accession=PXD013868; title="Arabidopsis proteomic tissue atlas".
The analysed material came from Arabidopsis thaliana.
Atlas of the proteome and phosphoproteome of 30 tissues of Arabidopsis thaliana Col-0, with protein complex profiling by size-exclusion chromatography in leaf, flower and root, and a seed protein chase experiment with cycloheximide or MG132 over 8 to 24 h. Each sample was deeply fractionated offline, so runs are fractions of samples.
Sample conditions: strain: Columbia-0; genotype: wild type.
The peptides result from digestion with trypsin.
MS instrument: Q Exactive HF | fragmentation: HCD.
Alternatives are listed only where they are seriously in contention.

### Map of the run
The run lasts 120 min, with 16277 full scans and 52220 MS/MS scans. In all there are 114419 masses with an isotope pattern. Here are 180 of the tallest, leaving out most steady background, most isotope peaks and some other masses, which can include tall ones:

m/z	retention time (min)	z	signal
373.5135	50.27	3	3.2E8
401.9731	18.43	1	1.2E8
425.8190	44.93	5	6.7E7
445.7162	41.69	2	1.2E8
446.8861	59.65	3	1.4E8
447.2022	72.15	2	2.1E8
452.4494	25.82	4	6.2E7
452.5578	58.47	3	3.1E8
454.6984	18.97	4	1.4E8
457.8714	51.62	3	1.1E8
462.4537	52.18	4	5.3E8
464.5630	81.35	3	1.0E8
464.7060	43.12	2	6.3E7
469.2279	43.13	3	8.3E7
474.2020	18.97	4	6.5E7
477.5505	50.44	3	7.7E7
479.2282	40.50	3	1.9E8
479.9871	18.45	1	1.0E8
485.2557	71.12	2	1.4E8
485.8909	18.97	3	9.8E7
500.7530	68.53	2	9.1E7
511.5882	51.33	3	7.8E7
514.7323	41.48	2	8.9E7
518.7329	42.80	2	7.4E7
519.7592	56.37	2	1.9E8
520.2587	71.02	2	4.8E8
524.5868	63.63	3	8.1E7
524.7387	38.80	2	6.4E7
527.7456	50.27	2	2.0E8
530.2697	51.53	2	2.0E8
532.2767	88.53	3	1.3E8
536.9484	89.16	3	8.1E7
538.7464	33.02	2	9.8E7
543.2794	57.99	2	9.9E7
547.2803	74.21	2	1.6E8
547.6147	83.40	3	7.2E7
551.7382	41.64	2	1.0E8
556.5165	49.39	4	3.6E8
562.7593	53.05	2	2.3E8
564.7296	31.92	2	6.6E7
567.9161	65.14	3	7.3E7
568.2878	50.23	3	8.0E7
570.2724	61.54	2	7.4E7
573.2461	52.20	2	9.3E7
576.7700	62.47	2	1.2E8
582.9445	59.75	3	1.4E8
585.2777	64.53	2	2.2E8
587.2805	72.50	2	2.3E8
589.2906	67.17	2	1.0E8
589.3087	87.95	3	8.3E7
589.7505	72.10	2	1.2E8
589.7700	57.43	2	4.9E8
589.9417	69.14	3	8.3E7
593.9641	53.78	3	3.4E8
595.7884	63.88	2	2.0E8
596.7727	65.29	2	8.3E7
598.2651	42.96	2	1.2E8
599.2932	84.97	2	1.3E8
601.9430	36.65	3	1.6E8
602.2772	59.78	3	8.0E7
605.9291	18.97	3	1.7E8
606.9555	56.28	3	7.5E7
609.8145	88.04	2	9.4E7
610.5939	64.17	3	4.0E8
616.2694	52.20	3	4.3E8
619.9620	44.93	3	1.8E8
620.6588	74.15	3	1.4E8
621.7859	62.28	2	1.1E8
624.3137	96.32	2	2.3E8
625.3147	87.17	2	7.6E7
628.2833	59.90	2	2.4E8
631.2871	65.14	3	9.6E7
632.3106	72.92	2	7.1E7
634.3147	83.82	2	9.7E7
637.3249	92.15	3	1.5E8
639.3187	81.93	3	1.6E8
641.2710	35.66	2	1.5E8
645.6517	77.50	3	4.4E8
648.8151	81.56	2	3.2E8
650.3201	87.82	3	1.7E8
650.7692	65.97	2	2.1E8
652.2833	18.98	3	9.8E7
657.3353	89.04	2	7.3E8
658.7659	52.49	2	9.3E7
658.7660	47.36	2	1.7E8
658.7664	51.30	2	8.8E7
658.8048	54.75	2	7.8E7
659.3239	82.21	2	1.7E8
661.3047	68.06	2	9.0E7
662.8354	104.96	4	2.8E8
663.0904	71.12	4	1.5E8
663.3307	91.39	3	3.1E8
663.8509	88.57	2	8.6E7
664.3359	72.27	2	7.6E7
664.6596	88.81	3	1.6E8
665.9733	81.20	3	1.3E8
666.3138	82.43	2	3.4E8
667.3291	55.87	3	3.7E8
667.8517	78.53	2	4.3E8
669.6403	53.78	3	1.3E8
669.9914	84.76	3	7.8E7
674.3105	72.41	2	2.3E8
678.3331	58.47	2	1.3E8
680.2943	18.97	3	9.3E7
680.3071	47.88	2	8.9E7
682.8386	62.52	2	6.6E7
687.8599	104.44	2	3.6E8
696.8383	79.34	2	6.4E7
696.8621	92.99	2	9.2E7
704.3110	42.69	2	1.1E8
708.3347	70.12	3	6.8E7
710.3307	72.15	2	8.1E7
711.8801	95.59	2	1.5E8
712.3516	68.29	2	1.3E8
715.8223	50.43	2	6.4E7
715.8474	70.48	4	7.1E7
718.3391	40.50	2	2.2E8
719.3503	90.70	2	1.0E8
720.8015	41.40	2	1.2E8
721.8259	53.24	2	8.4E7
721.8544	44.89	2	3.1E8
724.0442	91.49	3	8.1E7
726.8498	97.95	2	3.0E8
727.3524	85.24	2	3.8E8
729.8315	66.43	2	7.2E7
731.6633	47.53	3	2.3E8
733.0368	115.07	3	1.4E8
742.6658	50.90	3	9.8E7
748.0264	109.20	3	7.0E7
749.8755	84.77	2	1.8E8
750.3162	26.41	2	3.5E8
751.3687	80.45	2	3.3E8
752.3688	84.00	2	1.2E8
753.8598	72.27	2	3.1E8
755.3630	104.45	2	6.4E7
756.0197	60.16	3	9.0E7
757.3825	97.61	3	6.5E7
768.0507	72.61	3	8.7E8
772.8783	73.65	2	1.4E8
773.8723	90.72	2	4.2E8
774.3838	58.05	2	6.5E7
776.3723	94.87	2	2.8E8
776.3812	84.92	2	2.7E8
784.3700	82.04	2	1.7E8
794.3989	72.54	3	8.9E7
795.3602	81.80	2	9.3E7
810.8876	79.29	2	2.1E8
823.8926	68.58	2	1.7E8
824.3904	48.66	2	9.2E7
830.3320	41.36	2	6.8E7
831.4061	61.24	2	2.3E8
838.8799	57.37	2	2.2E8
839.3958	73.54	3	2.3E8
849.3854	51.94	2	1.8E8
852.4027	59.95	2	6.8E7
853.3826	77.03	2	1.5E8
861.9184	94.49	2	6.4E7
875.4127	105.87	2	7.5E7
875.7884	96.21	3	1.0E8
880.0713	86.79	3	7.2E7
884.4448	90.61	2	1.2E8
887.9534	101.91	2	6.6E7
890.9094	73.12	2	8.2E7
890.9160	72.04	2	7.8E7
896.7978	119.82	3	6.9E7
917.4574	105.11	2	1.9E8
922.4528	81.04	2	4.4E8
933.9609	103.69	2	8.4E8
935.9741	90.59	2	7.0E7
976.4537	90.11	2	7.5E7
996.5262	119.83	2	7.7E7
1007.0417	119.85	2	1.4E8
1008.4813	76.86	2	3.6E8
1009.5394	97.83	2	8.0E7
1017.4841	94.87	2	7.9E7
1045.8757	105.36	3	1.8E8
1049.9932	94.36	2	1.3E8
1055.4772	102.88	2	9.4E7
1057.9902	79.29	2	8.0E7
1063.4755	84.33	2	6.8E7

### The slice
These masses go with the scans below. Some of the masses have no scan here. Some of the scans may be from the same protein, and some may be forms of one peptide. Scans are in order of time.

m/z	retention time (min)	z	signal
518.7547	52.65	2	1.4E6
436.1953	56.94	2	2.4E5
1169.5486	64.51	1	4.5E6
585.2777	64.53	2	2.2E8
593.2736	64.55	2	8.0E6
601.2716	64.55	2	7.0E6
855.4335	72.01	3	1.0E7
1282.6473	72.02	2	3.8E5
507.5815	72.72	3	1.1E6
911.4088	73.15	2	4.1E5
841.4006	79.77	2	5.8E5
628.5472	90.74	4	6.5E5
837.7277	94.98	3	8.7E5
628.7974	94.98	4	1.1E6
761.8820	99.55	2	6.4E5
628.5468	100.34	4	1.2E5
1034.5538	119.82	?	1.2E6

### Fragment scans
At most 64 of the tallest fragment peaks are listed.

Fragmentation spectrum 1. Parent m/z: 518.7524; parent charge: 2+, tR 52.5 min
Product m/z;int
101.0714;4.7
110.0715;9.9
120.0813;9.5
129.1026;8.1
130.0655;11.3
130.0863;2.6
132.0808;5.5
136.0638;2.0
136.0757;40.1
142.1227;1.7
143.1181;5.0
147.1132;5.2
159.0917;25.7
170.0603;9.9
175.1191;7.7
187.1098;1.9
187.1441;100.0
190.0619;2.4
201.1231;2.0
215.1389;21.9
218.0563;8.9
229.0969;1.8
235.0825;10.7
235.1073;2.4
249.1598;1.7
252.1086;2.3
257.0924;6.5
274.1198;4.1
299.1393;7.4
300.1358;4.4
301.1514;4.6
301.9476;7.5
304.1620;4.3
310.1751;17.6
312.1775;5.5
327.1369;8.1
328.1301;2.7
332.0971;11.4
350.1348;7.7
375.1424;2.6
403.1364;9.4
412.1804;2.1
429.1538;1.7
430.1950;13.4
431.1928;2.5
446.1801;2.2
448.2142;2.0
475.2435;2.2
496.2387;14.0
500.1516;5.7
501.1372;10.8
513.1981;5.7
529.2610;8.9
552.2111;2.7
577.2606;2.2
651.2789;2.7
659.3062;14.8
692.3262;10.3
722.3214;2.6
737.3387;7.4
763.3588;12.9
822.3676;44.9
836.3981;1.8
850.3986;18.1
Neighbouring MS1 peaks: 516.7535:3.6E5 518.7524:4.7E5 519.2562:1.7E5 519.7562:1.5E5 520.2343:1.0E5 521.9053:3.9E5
Best match: TLYYGEYK, probability 0.99
From: Probable pectinesterase/pectinesterase inhibitor 64 (PME64, Q8L7Q7)
Assigned peaks:
y1-H2O 129.1026
y1-NH3 130.0863
imm. Y 136.0757
y1 147.1132
a2 187.1441
b2 215.1389
int(YY-CO) 299.1393
y2 310.1751
int(YY) 327.1369
int(YGE) 350.1348
y4 496.2387
int(YYGE) 513.1981
y5 659.3062
y6 822.3676

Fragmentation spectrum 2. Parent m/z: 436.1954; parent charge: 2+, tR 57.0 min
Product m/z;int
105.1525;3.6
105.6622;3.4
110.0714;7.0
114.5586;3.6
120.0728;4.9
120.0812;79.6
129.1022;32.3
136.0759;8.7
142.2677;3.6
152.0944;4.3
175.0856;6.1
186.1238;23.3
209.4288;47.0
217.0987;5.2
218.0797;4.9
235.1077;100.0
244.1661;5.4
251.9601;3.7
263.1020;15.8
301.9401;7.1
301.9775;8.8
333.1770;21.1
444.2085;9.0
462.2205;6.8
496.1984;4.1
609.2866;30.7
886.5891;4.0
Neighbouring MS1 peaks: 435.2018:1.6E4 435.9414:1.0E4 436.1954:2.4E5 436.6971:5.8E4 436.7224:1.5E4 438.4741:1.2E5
Best match: FDFEDAK, probability 0.95
From: Protein CHROMATIN REMODELING 24 (CHR24, Q8W103)
Assigned peaks:
imm. F 120.0812
y1-H2O 129.1022
a2 235.1077
b2 263.1020
y3 333.1770
y4-H2O 444.2085
y4 462.2205
y5 609.2866

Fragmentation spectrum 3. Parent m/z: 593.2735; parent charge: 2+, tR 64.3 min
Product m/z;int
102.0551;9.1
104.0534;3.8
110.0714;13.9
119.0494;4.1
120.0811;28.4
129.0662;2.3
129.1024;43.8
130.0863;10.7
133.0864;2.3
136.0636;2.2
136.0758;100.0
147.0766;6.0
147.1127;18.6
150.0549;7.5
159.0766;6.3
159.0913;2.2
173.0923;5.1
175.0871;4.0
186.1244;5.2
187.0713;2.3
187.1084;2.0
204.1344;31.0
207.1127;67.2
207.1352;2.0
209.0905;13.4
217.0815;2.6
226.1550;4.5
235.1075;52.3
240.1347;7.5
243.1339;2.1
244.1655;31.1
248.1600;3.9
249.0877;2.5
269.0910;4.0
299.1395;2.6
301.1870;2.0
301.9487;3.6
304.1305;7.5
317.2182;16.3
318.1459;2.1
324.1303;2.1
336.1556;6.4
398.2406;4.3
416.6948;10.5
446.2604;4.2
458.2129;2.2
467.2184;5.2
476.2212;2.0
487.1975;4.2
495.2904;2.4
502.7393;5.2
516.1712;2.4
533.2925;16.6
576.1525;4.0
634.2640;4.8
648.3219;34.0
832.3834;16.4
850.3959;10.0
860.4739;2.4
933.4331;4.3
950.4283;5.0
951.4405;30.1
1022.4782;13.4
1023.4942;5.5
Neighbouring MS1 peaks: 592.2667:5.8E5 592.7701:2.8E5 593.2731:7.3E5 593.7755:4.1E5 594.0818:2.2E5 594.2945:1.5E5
Best match: YATW(+15.99)DSELGK, probability 0.90
From: Xylose isomerase (XYLA, Q9FKK7)
Assigned peaks:
imm. E 102.0551
y1-H2O 129.1024
y1-NH3 130.0863
imm. Y 136.0758
y1 147.1127
imm. W 159.0913
int(AT) 173.0923
y2-H2O 186.1244
y2-NH3 187.1084
y2 204.1344
a2 207.1127
int(SE) 217.0815
b2 235.1075
int(EL) 243.1339
int(TW(+15.99)) 304.1305
y3 317.2182
b3-H2O 318.1459
b3 336.1556
y7-H2O++ 416.6948
y4 446.2604
y8-H2O++ 467.2184
y8++ 476.2212
y9-H2O++ 502.7393
y5 533.2925
y6 648.3219
y7-H2O 832.3834
y7 850.3959
y8-H2O 933.4331
y8 951.4405
y9 1022.4782

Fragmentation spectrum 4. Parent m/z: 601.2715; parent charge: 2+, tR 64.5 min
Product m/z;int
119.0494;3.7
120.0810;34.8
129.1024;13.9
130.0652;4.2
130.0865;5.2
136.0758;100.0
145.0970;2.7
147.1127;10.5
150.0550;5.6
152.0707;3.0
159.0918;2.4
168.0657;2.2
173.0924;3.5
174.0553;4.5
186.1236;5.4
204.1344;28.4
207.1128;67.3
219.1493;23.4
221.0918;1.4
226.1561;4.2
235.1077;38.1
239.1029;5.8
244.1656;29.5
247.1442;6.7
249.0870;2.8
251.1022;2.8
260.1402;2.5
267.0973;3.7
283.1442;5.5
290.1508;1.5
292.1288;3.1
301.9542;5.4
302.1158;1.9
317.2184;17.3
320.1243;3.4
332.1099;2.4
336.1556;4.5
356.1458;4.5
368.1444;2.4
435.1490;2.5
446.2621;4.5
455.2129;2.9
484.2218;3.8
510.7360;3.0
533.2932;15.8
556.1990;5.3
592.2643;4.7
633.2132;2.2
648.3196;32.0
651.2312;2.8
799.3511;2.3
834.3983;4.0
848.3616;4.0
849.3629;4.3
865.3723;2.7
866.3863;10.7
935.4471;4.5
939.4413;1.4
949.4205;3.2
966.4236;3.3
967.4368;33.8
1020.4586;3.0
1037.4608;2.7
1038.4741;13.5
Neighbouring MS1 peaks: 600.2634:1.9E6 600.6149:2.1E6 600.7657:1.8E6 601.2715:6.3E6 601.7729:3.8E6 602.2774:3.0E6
Against scan 3, this peptide measures about 16.00 Da heavier. Recurring here: scan 3's b2, b3, y1, y2, y3, y4, y5 and y6. Shifted by that mass, divided by the ion's charge: scan 3's y7 to 866.3863, y8 to 967.4368, y8++ to 484.2218, y9 to 1038.4741.
Best match: YATW(+31.99)DSELGK, probability 0.90
From: Xylose isomerase (XYLA, Q9FKK7)
Assigned peaks:
y1-H2O 129.1024
y1-NH3 130.0865
imm. Y 136.0758
int(AT-CO) 145.0970
y1 147.1127
imm. W 159.0918
int(AT) 173.0924
y2-H2O 186.1236
y2 204.1344
a2 207.1128
b2 235.1077
int(TW(+31.99)-CO) 292.1288
int(TW(+31.99)-H2O) 302.1158
y3 317.2184
int(TW(+31.99)) 320.1243
int(DSE) 332.1099
b3 336.1556
int(TW(+31.99)D) 435.1490
y4 446.2621
y8++ 484.2218
y9-H2O++ 510.7360
y5 533.2932
precursor-H2O++ 592.2643
y6 648.3196
y7-NH3 849.3629
y7 866.3863
y8-H2O 949.4205
y8 967.4368
y9-H2O 1020.4586
y9 1038.4741

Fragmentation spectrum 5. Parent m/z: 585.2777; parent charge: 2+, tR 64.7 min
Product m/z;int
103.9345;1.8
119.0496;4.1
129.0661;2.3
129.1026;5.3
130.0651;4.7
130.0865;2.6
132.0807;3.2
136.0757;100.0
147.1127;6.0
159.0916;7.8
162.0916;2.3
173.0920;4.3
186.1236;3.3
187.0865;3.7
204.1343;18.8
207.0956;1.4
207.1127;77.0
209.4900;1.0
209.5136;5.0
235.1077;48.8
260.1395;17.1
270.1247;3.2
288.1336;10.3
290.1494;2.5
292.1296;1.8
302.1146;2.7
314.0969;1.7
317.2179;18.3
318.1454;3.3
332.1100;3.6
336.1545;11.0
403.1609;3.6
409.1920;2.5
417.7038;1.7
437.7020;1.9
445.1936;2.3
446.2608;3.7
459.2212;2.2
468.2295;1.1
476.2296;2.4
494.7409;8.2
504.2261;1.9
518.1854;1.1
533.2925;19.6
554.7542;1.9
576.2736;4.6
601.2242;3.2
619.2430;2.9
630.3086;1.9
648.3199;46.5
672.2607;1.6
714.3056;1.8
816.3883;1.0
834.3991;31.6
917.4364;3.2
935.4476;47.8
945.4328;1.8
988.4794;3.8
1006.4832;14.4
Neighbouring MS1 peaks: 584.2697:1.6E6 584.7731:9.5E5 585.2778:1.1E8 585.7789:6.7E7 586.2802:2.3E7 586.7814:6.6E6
Against scan 3, the neutral mass is about 15.99 Da lighter. Shared peaks include scan 3's b2, b3, y1, y2, y3, y4, y5 and y6. Moved by the same mass, divided by the ion's charge: that scan's y7 to 834.3991, y8 to 935.4476, y8++ to 468.2295, y9 to 1006.4832.
Best match: YATWDSELGK, probability 0.99
From: Xylose isomerase (XYLA, Q9FKK7)
Assigned peaks:
y1-H2O 129.1026
y1-NH3 130.0865
imm. Y 136.0757
y1 147.1127
imm. W 159.0916
int(AT) 173.0920
y2-H2O 186.1236
y2 204.1343
a2 207.1127
b2 235.1077
int(TW-CO) 260.1395
int(TW-H2O) 270.1247
int(TW) 288.1336
int(WD) 302.1146
int(DSE-H2O) 314.0969
y3 317.2179
b3-H2O 318.1454
int(DSE) 332.1100
b3 336.1545
int(TWD) 403.1609
y7-NH3++ 409.1920
y7++ 417.7038
int(DSEL) 445.1936
y4 446.2608
y8-H2O++ 459.2212
y8++ 468.2295
y9-H2O++ 494.7409
b4-H2O 504.2261
int(WDSE) 518.1854
y5 533.2925
precursor-H2O++ 576.2736
y6-H2O 630.3086
y6 648.3199
y7-H2O 816.3883
y7 834.3991
y8-H2O 917.4364
y8 935.4476
y9-H2O 988.4794
y9 1006.4832

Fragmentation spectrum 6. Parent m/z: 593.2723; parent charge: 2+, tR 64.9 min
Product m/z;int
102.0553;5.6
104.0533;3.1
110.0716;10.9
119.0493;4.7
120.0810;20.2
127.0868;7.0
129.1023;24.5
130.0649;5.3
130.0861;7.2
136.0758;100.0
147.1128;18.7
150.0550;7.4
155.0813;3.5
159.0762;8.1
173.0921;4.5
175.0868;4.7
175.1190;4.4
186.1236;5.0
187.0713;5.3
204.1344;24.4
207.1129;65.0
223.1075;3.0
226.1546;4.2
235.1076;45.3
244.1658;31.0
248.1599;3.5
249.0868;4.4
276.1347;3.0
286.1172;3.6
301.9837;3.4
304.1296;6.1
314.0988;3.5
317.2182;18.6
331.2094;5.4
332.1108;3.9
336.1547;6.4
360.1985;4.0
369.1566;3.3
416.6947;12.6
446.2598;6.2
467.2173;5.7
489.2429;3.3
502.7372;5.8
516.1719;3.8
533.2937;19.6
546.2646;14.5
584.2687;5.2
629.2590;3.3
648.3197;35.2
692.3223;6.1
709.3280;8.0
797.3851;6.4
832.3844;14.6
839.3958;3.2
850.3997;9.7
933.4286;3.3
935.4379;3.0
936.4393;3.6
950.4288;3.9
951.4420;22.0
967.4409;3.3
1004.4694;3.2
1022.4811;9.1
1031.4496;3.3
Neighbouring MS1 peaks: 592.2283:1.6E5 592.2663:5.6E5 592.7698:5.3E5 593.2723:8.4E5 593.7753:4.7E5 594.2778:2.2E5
Same precursor as scan 3. Shared peaks include that scan's y2, y3, y4, y5, y6, y7, y8 and y9.
Best match: YATW(+15.99)DSELGK, probability 0.90
From: Xylose isomerase (XYLA, Q9FKK7)
Assigned peaks:
imm. E 102.0553
y1-H2O 129.1023
y1-NH3 130.0861
imm. Y 136.0758
y1 147.1128
int(AT-H2O) 155.0813
int(AT) 173.0921
y2-H2O 186.1236
y2 204.1344
a2 207.1129
b2 235.1076
int(TW(+15.99)-CO) 276.1347
int(TW(+15.99)-H2O) 286.1172
int(TW(+15.99)) 304.1296
int(DSE-H2O) 314.0988
y3 317.2182
int(DSE) 332.1108
b3 336.1547
y7-H2O++ 416.6947
y4 446.2598
y8-H2O++ 467.2173
y9-H2O++ 502.7372
y5 533.2937
precursor-H2O++ 584.2687
y6 648.3197
y7-H2O 832.3844
y7 850.3997
y8-H2O 933.4286
y8 951.4420
y9-H2O 1004.4694
y9 1022.4811

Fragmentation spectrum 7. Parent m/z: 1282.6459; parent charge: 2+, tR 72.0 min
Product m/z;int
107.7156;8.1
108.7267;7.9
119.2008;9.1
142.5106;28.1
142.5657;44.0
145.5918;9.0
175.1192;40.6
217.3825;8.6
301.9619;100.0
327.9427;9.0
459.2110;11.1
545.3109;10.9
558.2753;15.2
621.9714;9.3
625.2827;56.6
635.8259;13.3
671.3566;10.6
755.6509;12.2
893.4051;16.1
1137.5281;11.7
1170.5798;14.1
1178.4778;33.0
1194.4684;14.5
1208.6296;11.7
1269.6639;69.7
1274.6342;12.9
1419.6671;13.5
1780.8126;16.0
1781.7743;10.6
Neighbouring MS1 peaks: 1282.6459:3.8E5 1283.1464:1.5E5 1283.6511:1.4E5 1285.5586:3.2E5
Best match: VETEVIPVSPEDVPNREEQLER, probability 0.90
From: Plastidial pyruvate kinase 2 (PKP2, Q9FLW9)
Assigned peaks:
y1 175.1192
b4 459.2110
y4 545.3109
b5 558.2753
int(PVSPED) 625.2827
b6 671.3566
y9 1170.5798
y10 1269.6639

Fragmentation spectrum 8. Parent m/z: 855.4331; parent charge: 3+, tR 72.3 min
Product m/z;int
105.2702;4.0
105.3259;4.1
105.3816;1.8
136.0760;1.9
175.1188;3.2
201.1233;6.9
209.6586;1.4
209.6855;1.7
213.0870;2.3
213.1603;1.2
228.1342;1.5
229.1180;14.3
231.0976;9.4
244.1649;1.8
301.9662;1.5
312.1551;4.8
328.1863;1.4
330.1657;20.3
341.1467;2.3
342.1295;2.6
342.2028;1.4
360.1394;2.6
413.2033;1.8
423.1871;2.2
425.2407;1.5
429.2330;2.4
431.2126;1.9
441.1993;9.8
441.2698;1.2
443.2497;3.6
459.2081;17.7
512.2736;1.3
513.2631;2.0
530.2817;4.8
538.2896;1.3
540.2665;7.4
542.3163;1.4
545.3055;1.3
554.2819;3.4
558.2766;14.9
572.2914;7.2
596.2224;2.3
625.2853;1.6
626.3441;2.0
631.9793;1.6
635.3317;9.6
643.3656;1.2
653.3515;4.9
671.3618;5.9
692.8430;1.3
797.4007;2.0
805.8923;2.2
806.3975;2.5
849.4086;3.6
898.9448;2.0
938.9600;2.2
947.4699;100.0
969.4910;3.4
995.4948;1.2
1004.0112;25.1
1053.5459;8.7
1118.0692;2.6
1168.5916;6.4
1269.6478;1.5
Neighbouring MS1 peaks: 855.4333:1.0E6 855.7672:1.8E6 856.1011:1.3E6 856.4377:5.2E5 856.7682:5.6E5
The same neutral mass as scan 7, in a different charge state and at about the same time. Recurring here: that scan's b4, b5, b6, y1, y4 and y10.
Best match: VETEVIPVSPEDVPNREEQLER, probability 0.99
From: Plastidial pyruvate kinase 2 (PKP2, Q9FLW9)
Assigned peaks:
y1 175.1188
a2 201.1233
int(ET-H2O) 213.0870
int(VI) 213.1603
b2 229.1180
int(ET) 231.0976
b3-H2O 312.1551
b3 330.1657
int(PED) 342.1295
int(EVI) 342.2028
int(ETE) 360.1394
int(VSPE) 413.2033
a4 431.2126
b4-H2O 441.1993
int(TEVI) 443.2497
b4 459.2081
a5 530.2817
b5-H2O 540.2665
y4 545.3055
b5 558.2766
int(PVSPED) 625.2853
y10++ 635.3317
a6 643.3656
b6-H2O 653.3515
b6 671.3618
y11++ 692.8430
y13++ 805.8923
y13++ 13C 806.3975
y14++ 849.4086
y15++ 898.9448
y16-NH3++ 938.9600
y16++ 947.4699
y17-NH3++ 995.4948
y17++ 1004.0112
y18++ 1053.5459
y19++ 1118.0692
y20++ 1168.5916
y10 1269.6478

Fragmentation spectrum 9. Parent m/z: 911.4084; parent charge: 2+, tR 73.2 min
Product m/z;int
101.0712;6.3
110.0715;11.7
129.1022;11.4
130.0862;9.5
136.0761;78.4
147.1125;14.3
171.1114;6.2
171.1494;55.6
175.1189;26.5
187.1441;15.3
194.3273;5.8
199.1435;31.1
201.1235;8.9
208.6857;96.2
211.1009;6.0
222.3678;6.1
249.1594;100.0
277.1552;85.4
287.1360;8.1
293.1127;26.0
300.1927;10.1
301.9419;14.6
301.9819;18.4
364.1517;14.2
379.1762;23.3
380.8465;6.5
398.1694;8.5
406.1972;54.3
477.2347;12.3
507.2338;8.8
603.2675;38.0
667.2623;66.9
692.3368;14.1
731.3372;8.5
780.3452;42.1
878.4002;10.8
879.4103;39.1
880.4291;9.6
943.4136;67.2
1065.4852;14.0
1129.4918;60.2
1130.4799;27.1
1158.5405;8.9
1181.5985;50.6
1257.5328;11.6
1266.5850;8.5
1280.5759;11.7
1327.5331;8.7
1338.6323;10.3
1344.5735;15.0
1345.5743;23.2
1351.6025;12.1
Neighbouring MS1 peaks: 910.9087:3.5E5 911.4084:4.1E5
Best match: IYEASQWYIC(+57.02)QGM(+15.99)R picked at isotope +1, probability 0.99
From: hypothetical protein (AT9943_LOCUS21737, A0A7G2FLE1)
Assigned peaks:
imm. Q 101.0712
imm. Y 136.0761
y1 175.1189
a2 249.1594
b2 277.1552
int(ASQ) 287.1360
int(YE) 293.1127
int(YEA) 364.1517
y3 379.1762
b3 406.1972
b4 477.2347
y4 507.2338
y5-CH4SO 603.2675
y5 667.2623
y6 780.3452
b7 878.4002
y7-CH4SO 879.4103
y7 943.4136
y8 1129.4918
y10-CH4SO 1280.5759
y10 1344.5735
y10 13C 1345.5743

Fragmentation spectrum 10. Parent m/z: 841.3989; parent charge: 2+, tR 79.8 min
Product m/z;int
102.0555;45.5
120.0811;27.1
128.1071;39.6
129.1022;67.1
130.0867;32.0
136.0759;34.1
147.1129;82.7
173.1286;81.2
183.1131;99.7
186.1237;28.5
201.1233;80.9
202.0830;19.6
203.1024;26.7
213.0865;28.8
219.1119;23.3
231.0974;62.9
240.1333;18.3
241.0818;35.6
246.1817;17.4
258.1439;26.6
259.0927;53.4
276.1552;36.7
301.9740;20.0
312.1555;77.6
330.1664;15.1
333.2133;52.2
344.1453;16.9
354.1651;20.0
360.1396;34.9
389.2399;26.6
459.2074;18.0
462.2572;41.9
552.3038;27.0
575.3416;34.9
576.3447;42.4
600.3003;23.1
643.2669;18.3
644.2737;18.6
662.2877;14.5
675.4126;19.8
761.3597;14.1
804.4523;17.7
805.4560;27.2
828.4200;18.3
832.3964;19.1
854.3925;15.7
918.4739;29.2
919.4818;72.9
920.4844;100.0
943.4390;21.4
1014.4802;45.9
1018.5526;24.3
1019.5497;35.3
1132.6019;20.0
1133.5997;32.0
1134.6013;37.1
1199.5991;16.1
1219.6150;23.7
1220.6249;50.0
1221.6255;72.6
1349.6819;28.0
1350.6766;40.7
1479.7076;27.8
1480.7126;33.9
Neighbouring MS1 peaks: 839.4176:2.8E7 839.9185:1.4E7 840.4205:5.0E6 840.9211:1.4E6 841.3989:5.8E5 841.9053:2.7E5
Best match: (-17.03)-QIEEGKADFEYLEK, probability 0.99
From: Xylose isomerase (XYLA, Q9FKK7)
Assigned peaks:
imm. E 102.0555
imm. F 120.0811
y1-H2O 129.1022
y1-NH3 130.0867
imm. Y 136.0759
y1 147.1129
y2-H2O 258.1439
y2 276.1552
b3 354.1651
y3 389.2399
y4 552.3038
y10++ 600.3003
y6 828.4200
precursor-H2O++ 832.3964
b8 854.3925
y7 943.4390
y8 1014.4802
y10 1199.5991

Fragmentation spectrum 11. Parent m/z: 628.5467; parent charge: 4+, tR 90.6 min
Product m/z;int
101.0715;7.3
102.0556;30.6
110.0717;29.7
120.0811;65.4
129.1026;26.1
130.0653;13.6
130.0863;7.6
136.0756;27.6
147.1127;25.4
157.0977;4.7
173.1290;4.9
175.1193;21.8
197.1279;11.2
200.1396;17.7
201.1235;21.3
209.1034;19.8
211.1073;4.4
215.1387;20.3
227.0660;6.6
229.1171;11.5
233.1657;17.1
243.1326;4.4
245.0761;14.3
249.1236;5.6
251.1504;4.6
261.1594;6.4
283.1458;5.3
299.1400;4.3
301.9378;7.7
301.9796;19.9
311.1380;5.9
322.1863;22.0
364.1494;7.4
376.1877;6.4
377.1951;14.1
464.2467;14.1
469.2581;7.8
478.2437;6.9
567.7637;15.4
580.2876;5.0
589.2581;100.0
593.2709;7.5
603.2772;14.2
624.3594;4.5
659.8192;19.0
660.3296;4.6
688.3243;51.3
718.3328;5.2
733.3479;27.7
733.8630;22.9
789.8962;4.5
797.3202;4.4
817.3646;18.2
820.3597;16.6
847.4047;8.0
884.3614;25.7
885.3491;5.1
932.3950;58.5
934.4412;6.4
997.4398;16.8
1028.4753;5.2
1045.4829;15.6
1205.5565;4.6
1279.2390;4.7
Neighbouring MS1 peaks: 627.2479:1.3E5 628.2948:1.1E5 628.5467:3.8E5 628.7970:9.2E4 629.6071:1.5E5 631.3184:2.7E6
Best match: RESTDVEDLFIAHISGM(+15.99)DTMAR picked at isotope +1, probability 0.99
From: Xylose isomerase (XYLA, Q9FKK7)
Assigned peaks:
imm. E 102.0556
imm. H 110.0717
imm. F 120.0811
int(IS-CO) 173.1290
y1 175.1193
int(IS) 201.1235
int(AH) 209.1034
int(VE-H2O) 211.1073
int(ED-H2O) 227.0660
int(VE) 229.1171
int(LF-CO) 233.1657
int(ED) 245.0761
int(HI) 251.1504
int(LF) 261.1594
int(IAH) 322.1863
int(DLF) 376.1877
y3 377.1951
int(FIAH) 469.2581
y4 478.2437
y10++ 567.7637
b5 589.2581
y5 593.2709
y11++ 603.2772
y12++ 659.8192
a6 660.3296
b6 688.3243
y13++ 733.3479
y14++ 789.8962
y7 797.3202
b7 817.3646
y8-CH4SO 820.3597
y15++ 847.4047
y8 884.3614
b8 932.3950
y9 997.4398
b9 1045.4829
y11 1205.5565

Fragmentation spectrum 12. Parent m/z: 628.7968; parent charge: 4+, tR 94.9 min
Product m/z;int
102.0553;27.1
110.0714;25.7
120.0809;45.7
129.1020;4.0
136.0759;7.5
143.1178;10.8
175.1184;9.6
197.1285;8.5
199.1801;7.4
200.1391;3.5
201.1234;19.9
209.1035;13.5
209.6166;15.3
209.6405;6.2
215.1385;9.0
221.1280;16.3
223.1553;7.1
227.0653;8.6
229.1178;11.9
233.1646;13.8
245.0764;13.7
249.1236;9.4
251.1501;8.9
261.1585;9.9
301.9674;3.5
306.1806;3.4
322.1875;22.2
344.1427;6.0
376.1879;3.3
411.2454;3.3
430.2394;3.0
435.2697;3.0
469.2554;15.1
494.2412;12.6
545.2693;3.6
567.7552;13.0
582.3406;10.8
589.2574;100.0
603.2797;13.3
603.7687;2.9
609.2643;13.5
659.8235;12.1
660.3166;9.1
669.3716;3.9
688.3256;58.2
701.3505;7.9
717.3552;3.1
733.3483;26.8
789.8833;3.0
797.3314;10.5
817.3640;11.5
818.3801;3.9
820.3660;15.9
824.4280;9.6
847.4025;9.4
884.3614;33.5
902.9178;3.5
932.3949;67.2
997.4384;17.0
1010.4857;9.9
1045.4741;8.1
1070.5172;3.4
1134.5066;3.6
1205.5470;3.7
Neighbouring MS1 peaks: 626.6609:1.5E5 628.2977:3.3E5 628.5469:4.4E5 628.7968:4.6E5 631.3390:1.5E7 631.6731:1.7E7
Best match: RESTDVEDLFIAHISGMDTM(+15.99)AR picked at isotope +2, probability 0.99
From: Xylose isomerase (XYLA, Q9FKK7)
Assigned peaks:
imm. E 102.0553
imm. H 110.0714
imm. F 120.0809
y1 175.1184
int(IS) 201.1234
int(AH) 209.1035
int(HI-CO) 223.1553
int(ED-H2O) 227.0653
int(VE) 229.1178
int(LF-CO) 233.1646
int(ED) 245.0764
int(HI) 251.1501
int(LF) 261.1585
int(IAH) 322.1875
int(DVE) 344.1427
int(DLF) 376.1879
y4-CH4SO 430.2394
int(IAHI) 435.2697
int(FIAH) 469.2554
y4 494.2412
y5-CH4SO 545.2693
y10++ 567.7552
b5 589.2574
y11++ 603.2797
y5 609.2643
y12++ 659.8235
b6 688.3256
y13-CH4SO++ 701.3505
y13++ 733.3483
y14++ 789.8833
y7 797.3314
b7 817.3640
y8-CH4SO 820.3660
y15++ 847.4025
y8 884.3614
y16-H2O++ 902.9178
b8 932.3949
y9 997.4384
b9 1045.4741
y10 1134.5066
y11 1205.5470

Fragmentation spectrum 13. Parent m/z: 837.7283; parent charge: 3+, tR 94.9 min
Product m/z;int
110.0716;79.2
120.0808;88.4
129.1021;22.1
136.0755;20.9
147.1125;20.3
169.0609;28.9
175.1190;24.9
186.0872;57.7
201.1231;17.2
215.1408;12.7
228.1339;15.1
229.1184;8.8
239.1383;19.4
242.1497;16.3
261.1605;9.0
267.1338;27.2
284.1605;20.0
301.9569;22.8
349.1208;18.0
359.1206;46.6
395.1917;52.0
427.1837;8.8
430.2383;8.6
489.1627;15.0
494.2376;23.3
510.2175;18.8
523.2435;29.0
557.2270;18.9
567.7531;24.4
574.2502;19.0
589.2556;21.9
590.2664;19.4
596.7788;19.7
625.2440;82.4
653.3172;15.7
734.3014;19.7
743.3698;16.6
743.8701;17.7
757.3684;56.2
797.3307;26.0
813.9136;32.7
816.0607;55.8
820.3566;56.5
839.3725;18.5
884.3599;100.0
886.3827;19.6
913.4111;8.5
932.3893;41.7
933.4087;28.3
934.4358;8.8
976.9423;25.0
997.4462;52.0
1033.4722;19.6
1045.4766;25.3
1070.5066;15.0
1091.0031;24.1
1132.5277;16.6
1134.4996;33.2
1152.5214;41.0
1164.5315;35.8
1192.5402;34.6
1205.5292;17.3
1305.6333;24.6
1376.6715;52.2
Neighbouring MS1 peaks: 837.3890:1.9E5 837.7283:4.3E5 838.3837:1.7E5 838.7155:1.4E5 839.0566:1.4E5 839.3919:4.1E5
Best match: RESTDVEDLFIAHISGMDTM(+15.99)AR picked at isotope +1, probability 0.95
From: Xylose isomerase (XYLA, Q9FKK7)
Assigned peaks:
imm. H 110.0716
imm. F 120.0808
y1 175.1190
int(IS) 201.1231
int(VE) 229.1184
int(LF) 261.1605
y4-CH4SO 430.2383
y4 494.2376
b9++ 523.2435
y10++ 567.7531
b5 589.2556
b10++ 596.7788
b11++ 653.3172
b13++ 757.3684
y7 797.3307
b14++ 813.9136
precursor-CH4SO+++ 816.0607
y8-CH4SO 820.3566
y8 884.3599
b8 932.3893
y9 997.4462
b9 1045.4766
y10-CH4SO 1070.5066
y10 1134.4996
b10 1192.5402
y11 1205.5292
b11 1305.6333
b12 1376.6715

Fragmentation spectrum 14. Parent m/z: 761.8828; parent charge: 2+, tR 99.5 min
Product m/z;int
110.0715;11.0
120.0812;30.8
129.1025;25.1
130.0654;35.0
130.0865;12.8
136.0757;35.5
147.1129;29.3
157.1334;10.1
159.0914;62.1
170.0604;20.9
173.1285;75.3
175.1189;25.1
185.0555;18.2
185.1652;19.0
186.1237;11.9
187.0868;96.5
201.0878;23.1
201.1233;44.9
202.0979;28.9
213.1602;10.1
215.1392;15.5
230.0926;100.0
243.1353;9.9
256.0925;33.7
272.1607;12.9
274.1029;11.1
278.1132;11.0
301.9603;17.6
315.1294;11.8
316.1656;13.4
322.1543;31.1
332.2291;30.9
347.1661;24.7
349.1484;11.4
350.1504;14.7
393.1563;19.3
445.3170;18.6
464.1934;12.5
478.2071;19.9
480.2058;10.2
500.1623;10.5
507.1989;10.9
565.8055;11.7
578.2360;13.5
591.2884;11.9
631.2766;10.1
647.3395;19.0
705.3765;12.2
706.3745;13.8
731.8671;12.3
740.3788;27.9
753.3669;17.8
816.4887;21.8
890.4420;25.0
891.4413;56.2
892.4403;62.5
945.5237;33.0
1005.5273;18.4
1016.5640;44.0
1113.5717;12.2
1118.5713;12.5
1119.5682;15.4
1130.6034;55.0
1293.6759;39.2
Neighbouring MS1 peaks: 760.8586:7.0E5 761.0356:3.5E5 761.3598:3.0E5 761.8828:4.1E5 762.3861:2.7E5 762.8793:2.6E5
Best match: (+43.01)-WYNAEEEILGKK, probability 0.85
From: Xylose isomerase (XYLA, Q9FKK7)
Assigned peaks:
y1-H2O 129.1025
y1-NH3 130.0865
imm. Y 136.0757
y1 147.1129
imm. W 159.0914
a1 202.0979
b1 230.0926
int(NAE) 315.1294
y3 332.2291
int(YNA) 349.1484
b2 393.1563
y4 445.3170
b3 507.1989
y10++ 565.8055
b4 578.2360
y11++ 647.3395
precursor-NH3++ 753.3669
y7 816.4887
y8 945.5237
y9 1016.5640
y10-NH3 1113.5717
y10 1130.6034
y11 1293.6759

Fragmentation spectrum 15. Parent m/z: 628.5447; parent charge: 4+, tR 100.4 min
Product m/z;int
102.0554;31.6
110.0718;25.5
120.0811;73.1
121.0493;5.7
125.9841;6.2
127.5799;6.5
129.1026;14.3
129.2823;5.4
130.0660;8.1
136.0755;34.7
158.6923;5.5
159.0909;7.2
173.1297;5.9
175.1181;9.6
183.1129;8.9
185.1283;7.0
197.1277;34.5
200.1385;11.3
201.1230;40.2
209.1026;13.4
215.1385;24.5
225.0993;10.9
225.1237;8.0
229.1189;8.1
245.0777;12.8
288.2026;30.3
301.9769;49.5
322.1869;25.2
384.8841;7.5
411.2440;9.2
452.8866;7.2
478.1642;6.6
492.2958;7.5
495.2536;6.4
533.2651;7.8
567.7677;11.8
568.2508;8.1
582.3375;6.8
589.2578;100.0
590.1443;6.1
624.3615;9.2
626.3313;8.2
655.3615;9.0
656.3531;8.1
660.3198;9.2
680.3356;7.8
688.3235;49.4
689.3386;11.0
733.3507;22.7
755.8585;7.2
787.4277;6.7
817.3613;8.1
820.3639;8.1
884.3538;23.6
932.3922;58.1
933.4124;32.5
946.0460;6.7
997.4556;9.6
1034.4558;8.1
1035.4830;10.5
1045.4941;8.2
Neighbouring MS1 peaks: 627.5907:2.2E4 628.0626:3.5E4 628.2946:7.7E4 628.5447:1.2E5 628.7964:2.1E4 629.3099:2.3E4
Best match: RESTDVEDLFIAHISGM(+15.99)DTMAR picked at isotope +1, probability 0.55 / RESTDVEDLFIAHISGMDTM(+15.99)AR picked at isotope +1, probability 0.35
From: Xylose isomerase (XYLA, Q9FKK7)
Assigned peaks, taking the likeliest candidate:
imm. E 102.0554
imm. H 110.0718
imm. F 120.0811
y1 175.1181
int(IAH) 322.1869
b5 589.2578
b12-NH3++ 680.3356
b6 688.3235
y13++ 733.3507
b7 817.3613
y8-CH4SO 820.3639
y8 884.3538
b8 932.3922
y9 997.4556
b9 1045.4941

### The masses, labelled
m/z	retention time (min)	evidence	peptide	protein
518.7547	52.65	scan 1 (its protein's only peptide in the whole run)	TLYYGEYK	PME64 (rests on one peptide)
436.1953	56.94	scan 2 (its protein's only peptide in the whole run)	FDFEDAK	CHR24 (rests on one peptide)
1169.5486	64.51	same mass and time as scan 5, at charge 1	YATWDSELGK	XYLA
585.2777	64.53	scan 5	YATWDSELGK	XYLA
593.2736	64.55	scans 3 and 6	YATW(+15.99)DSELGK	XYLA
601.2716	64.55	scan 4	YATW(+31.99)DSELGK	XYLA
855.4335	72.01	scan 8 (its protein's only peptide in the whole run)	VETEVIPVSPEDVPNREEQLER	PKP2 (rests on one peptide)
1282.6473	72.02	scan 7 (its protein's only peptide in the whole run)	VETEVIPVSPEDVPNREEQLER	PKP2 (rests on one peptide)
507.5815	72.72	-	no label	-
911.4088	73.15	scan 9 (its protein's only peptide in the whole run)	IYEASQWYIC(+57.02)QGM(+15.99)R picked at isotope +1	hypothetical protein (A0A7G2FLE1) (rests on one peptide)
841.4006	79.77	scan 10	(-17.03)-QIEEGKADFEYLEK	XYLA
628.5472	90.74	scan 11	RESTDVEDLFIAHISGM(+15.99)DTMAR picked at isotope +1	XYLA
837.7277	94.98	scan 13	RESTDVEDLFIAHISGMDTM(+15.99)AR picked at isotope +1	XYLA
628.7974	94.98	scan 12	RESTDVEDLFIAHISGMDTM(+15.99)AR picked at isotope +2	XYLA
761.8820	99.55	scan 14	(+43.01)-WYNAEEEILGKK	XYLA
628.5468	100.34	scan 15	RESTDVEDLFIAHISGM(+15.99)DTMAR picked at isotope +1 (site uncertain)	XYLA
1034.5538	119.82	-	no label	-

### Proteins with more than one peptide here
- Scans 3, 4, 5, 6, 10, 11, 12, 13, 14 and 15: 4 peptides of Xylose isomerase (XYLA, Q9FKK7). These scans cover residues 67-78, 385-406 and 428-451 of its 477 residues.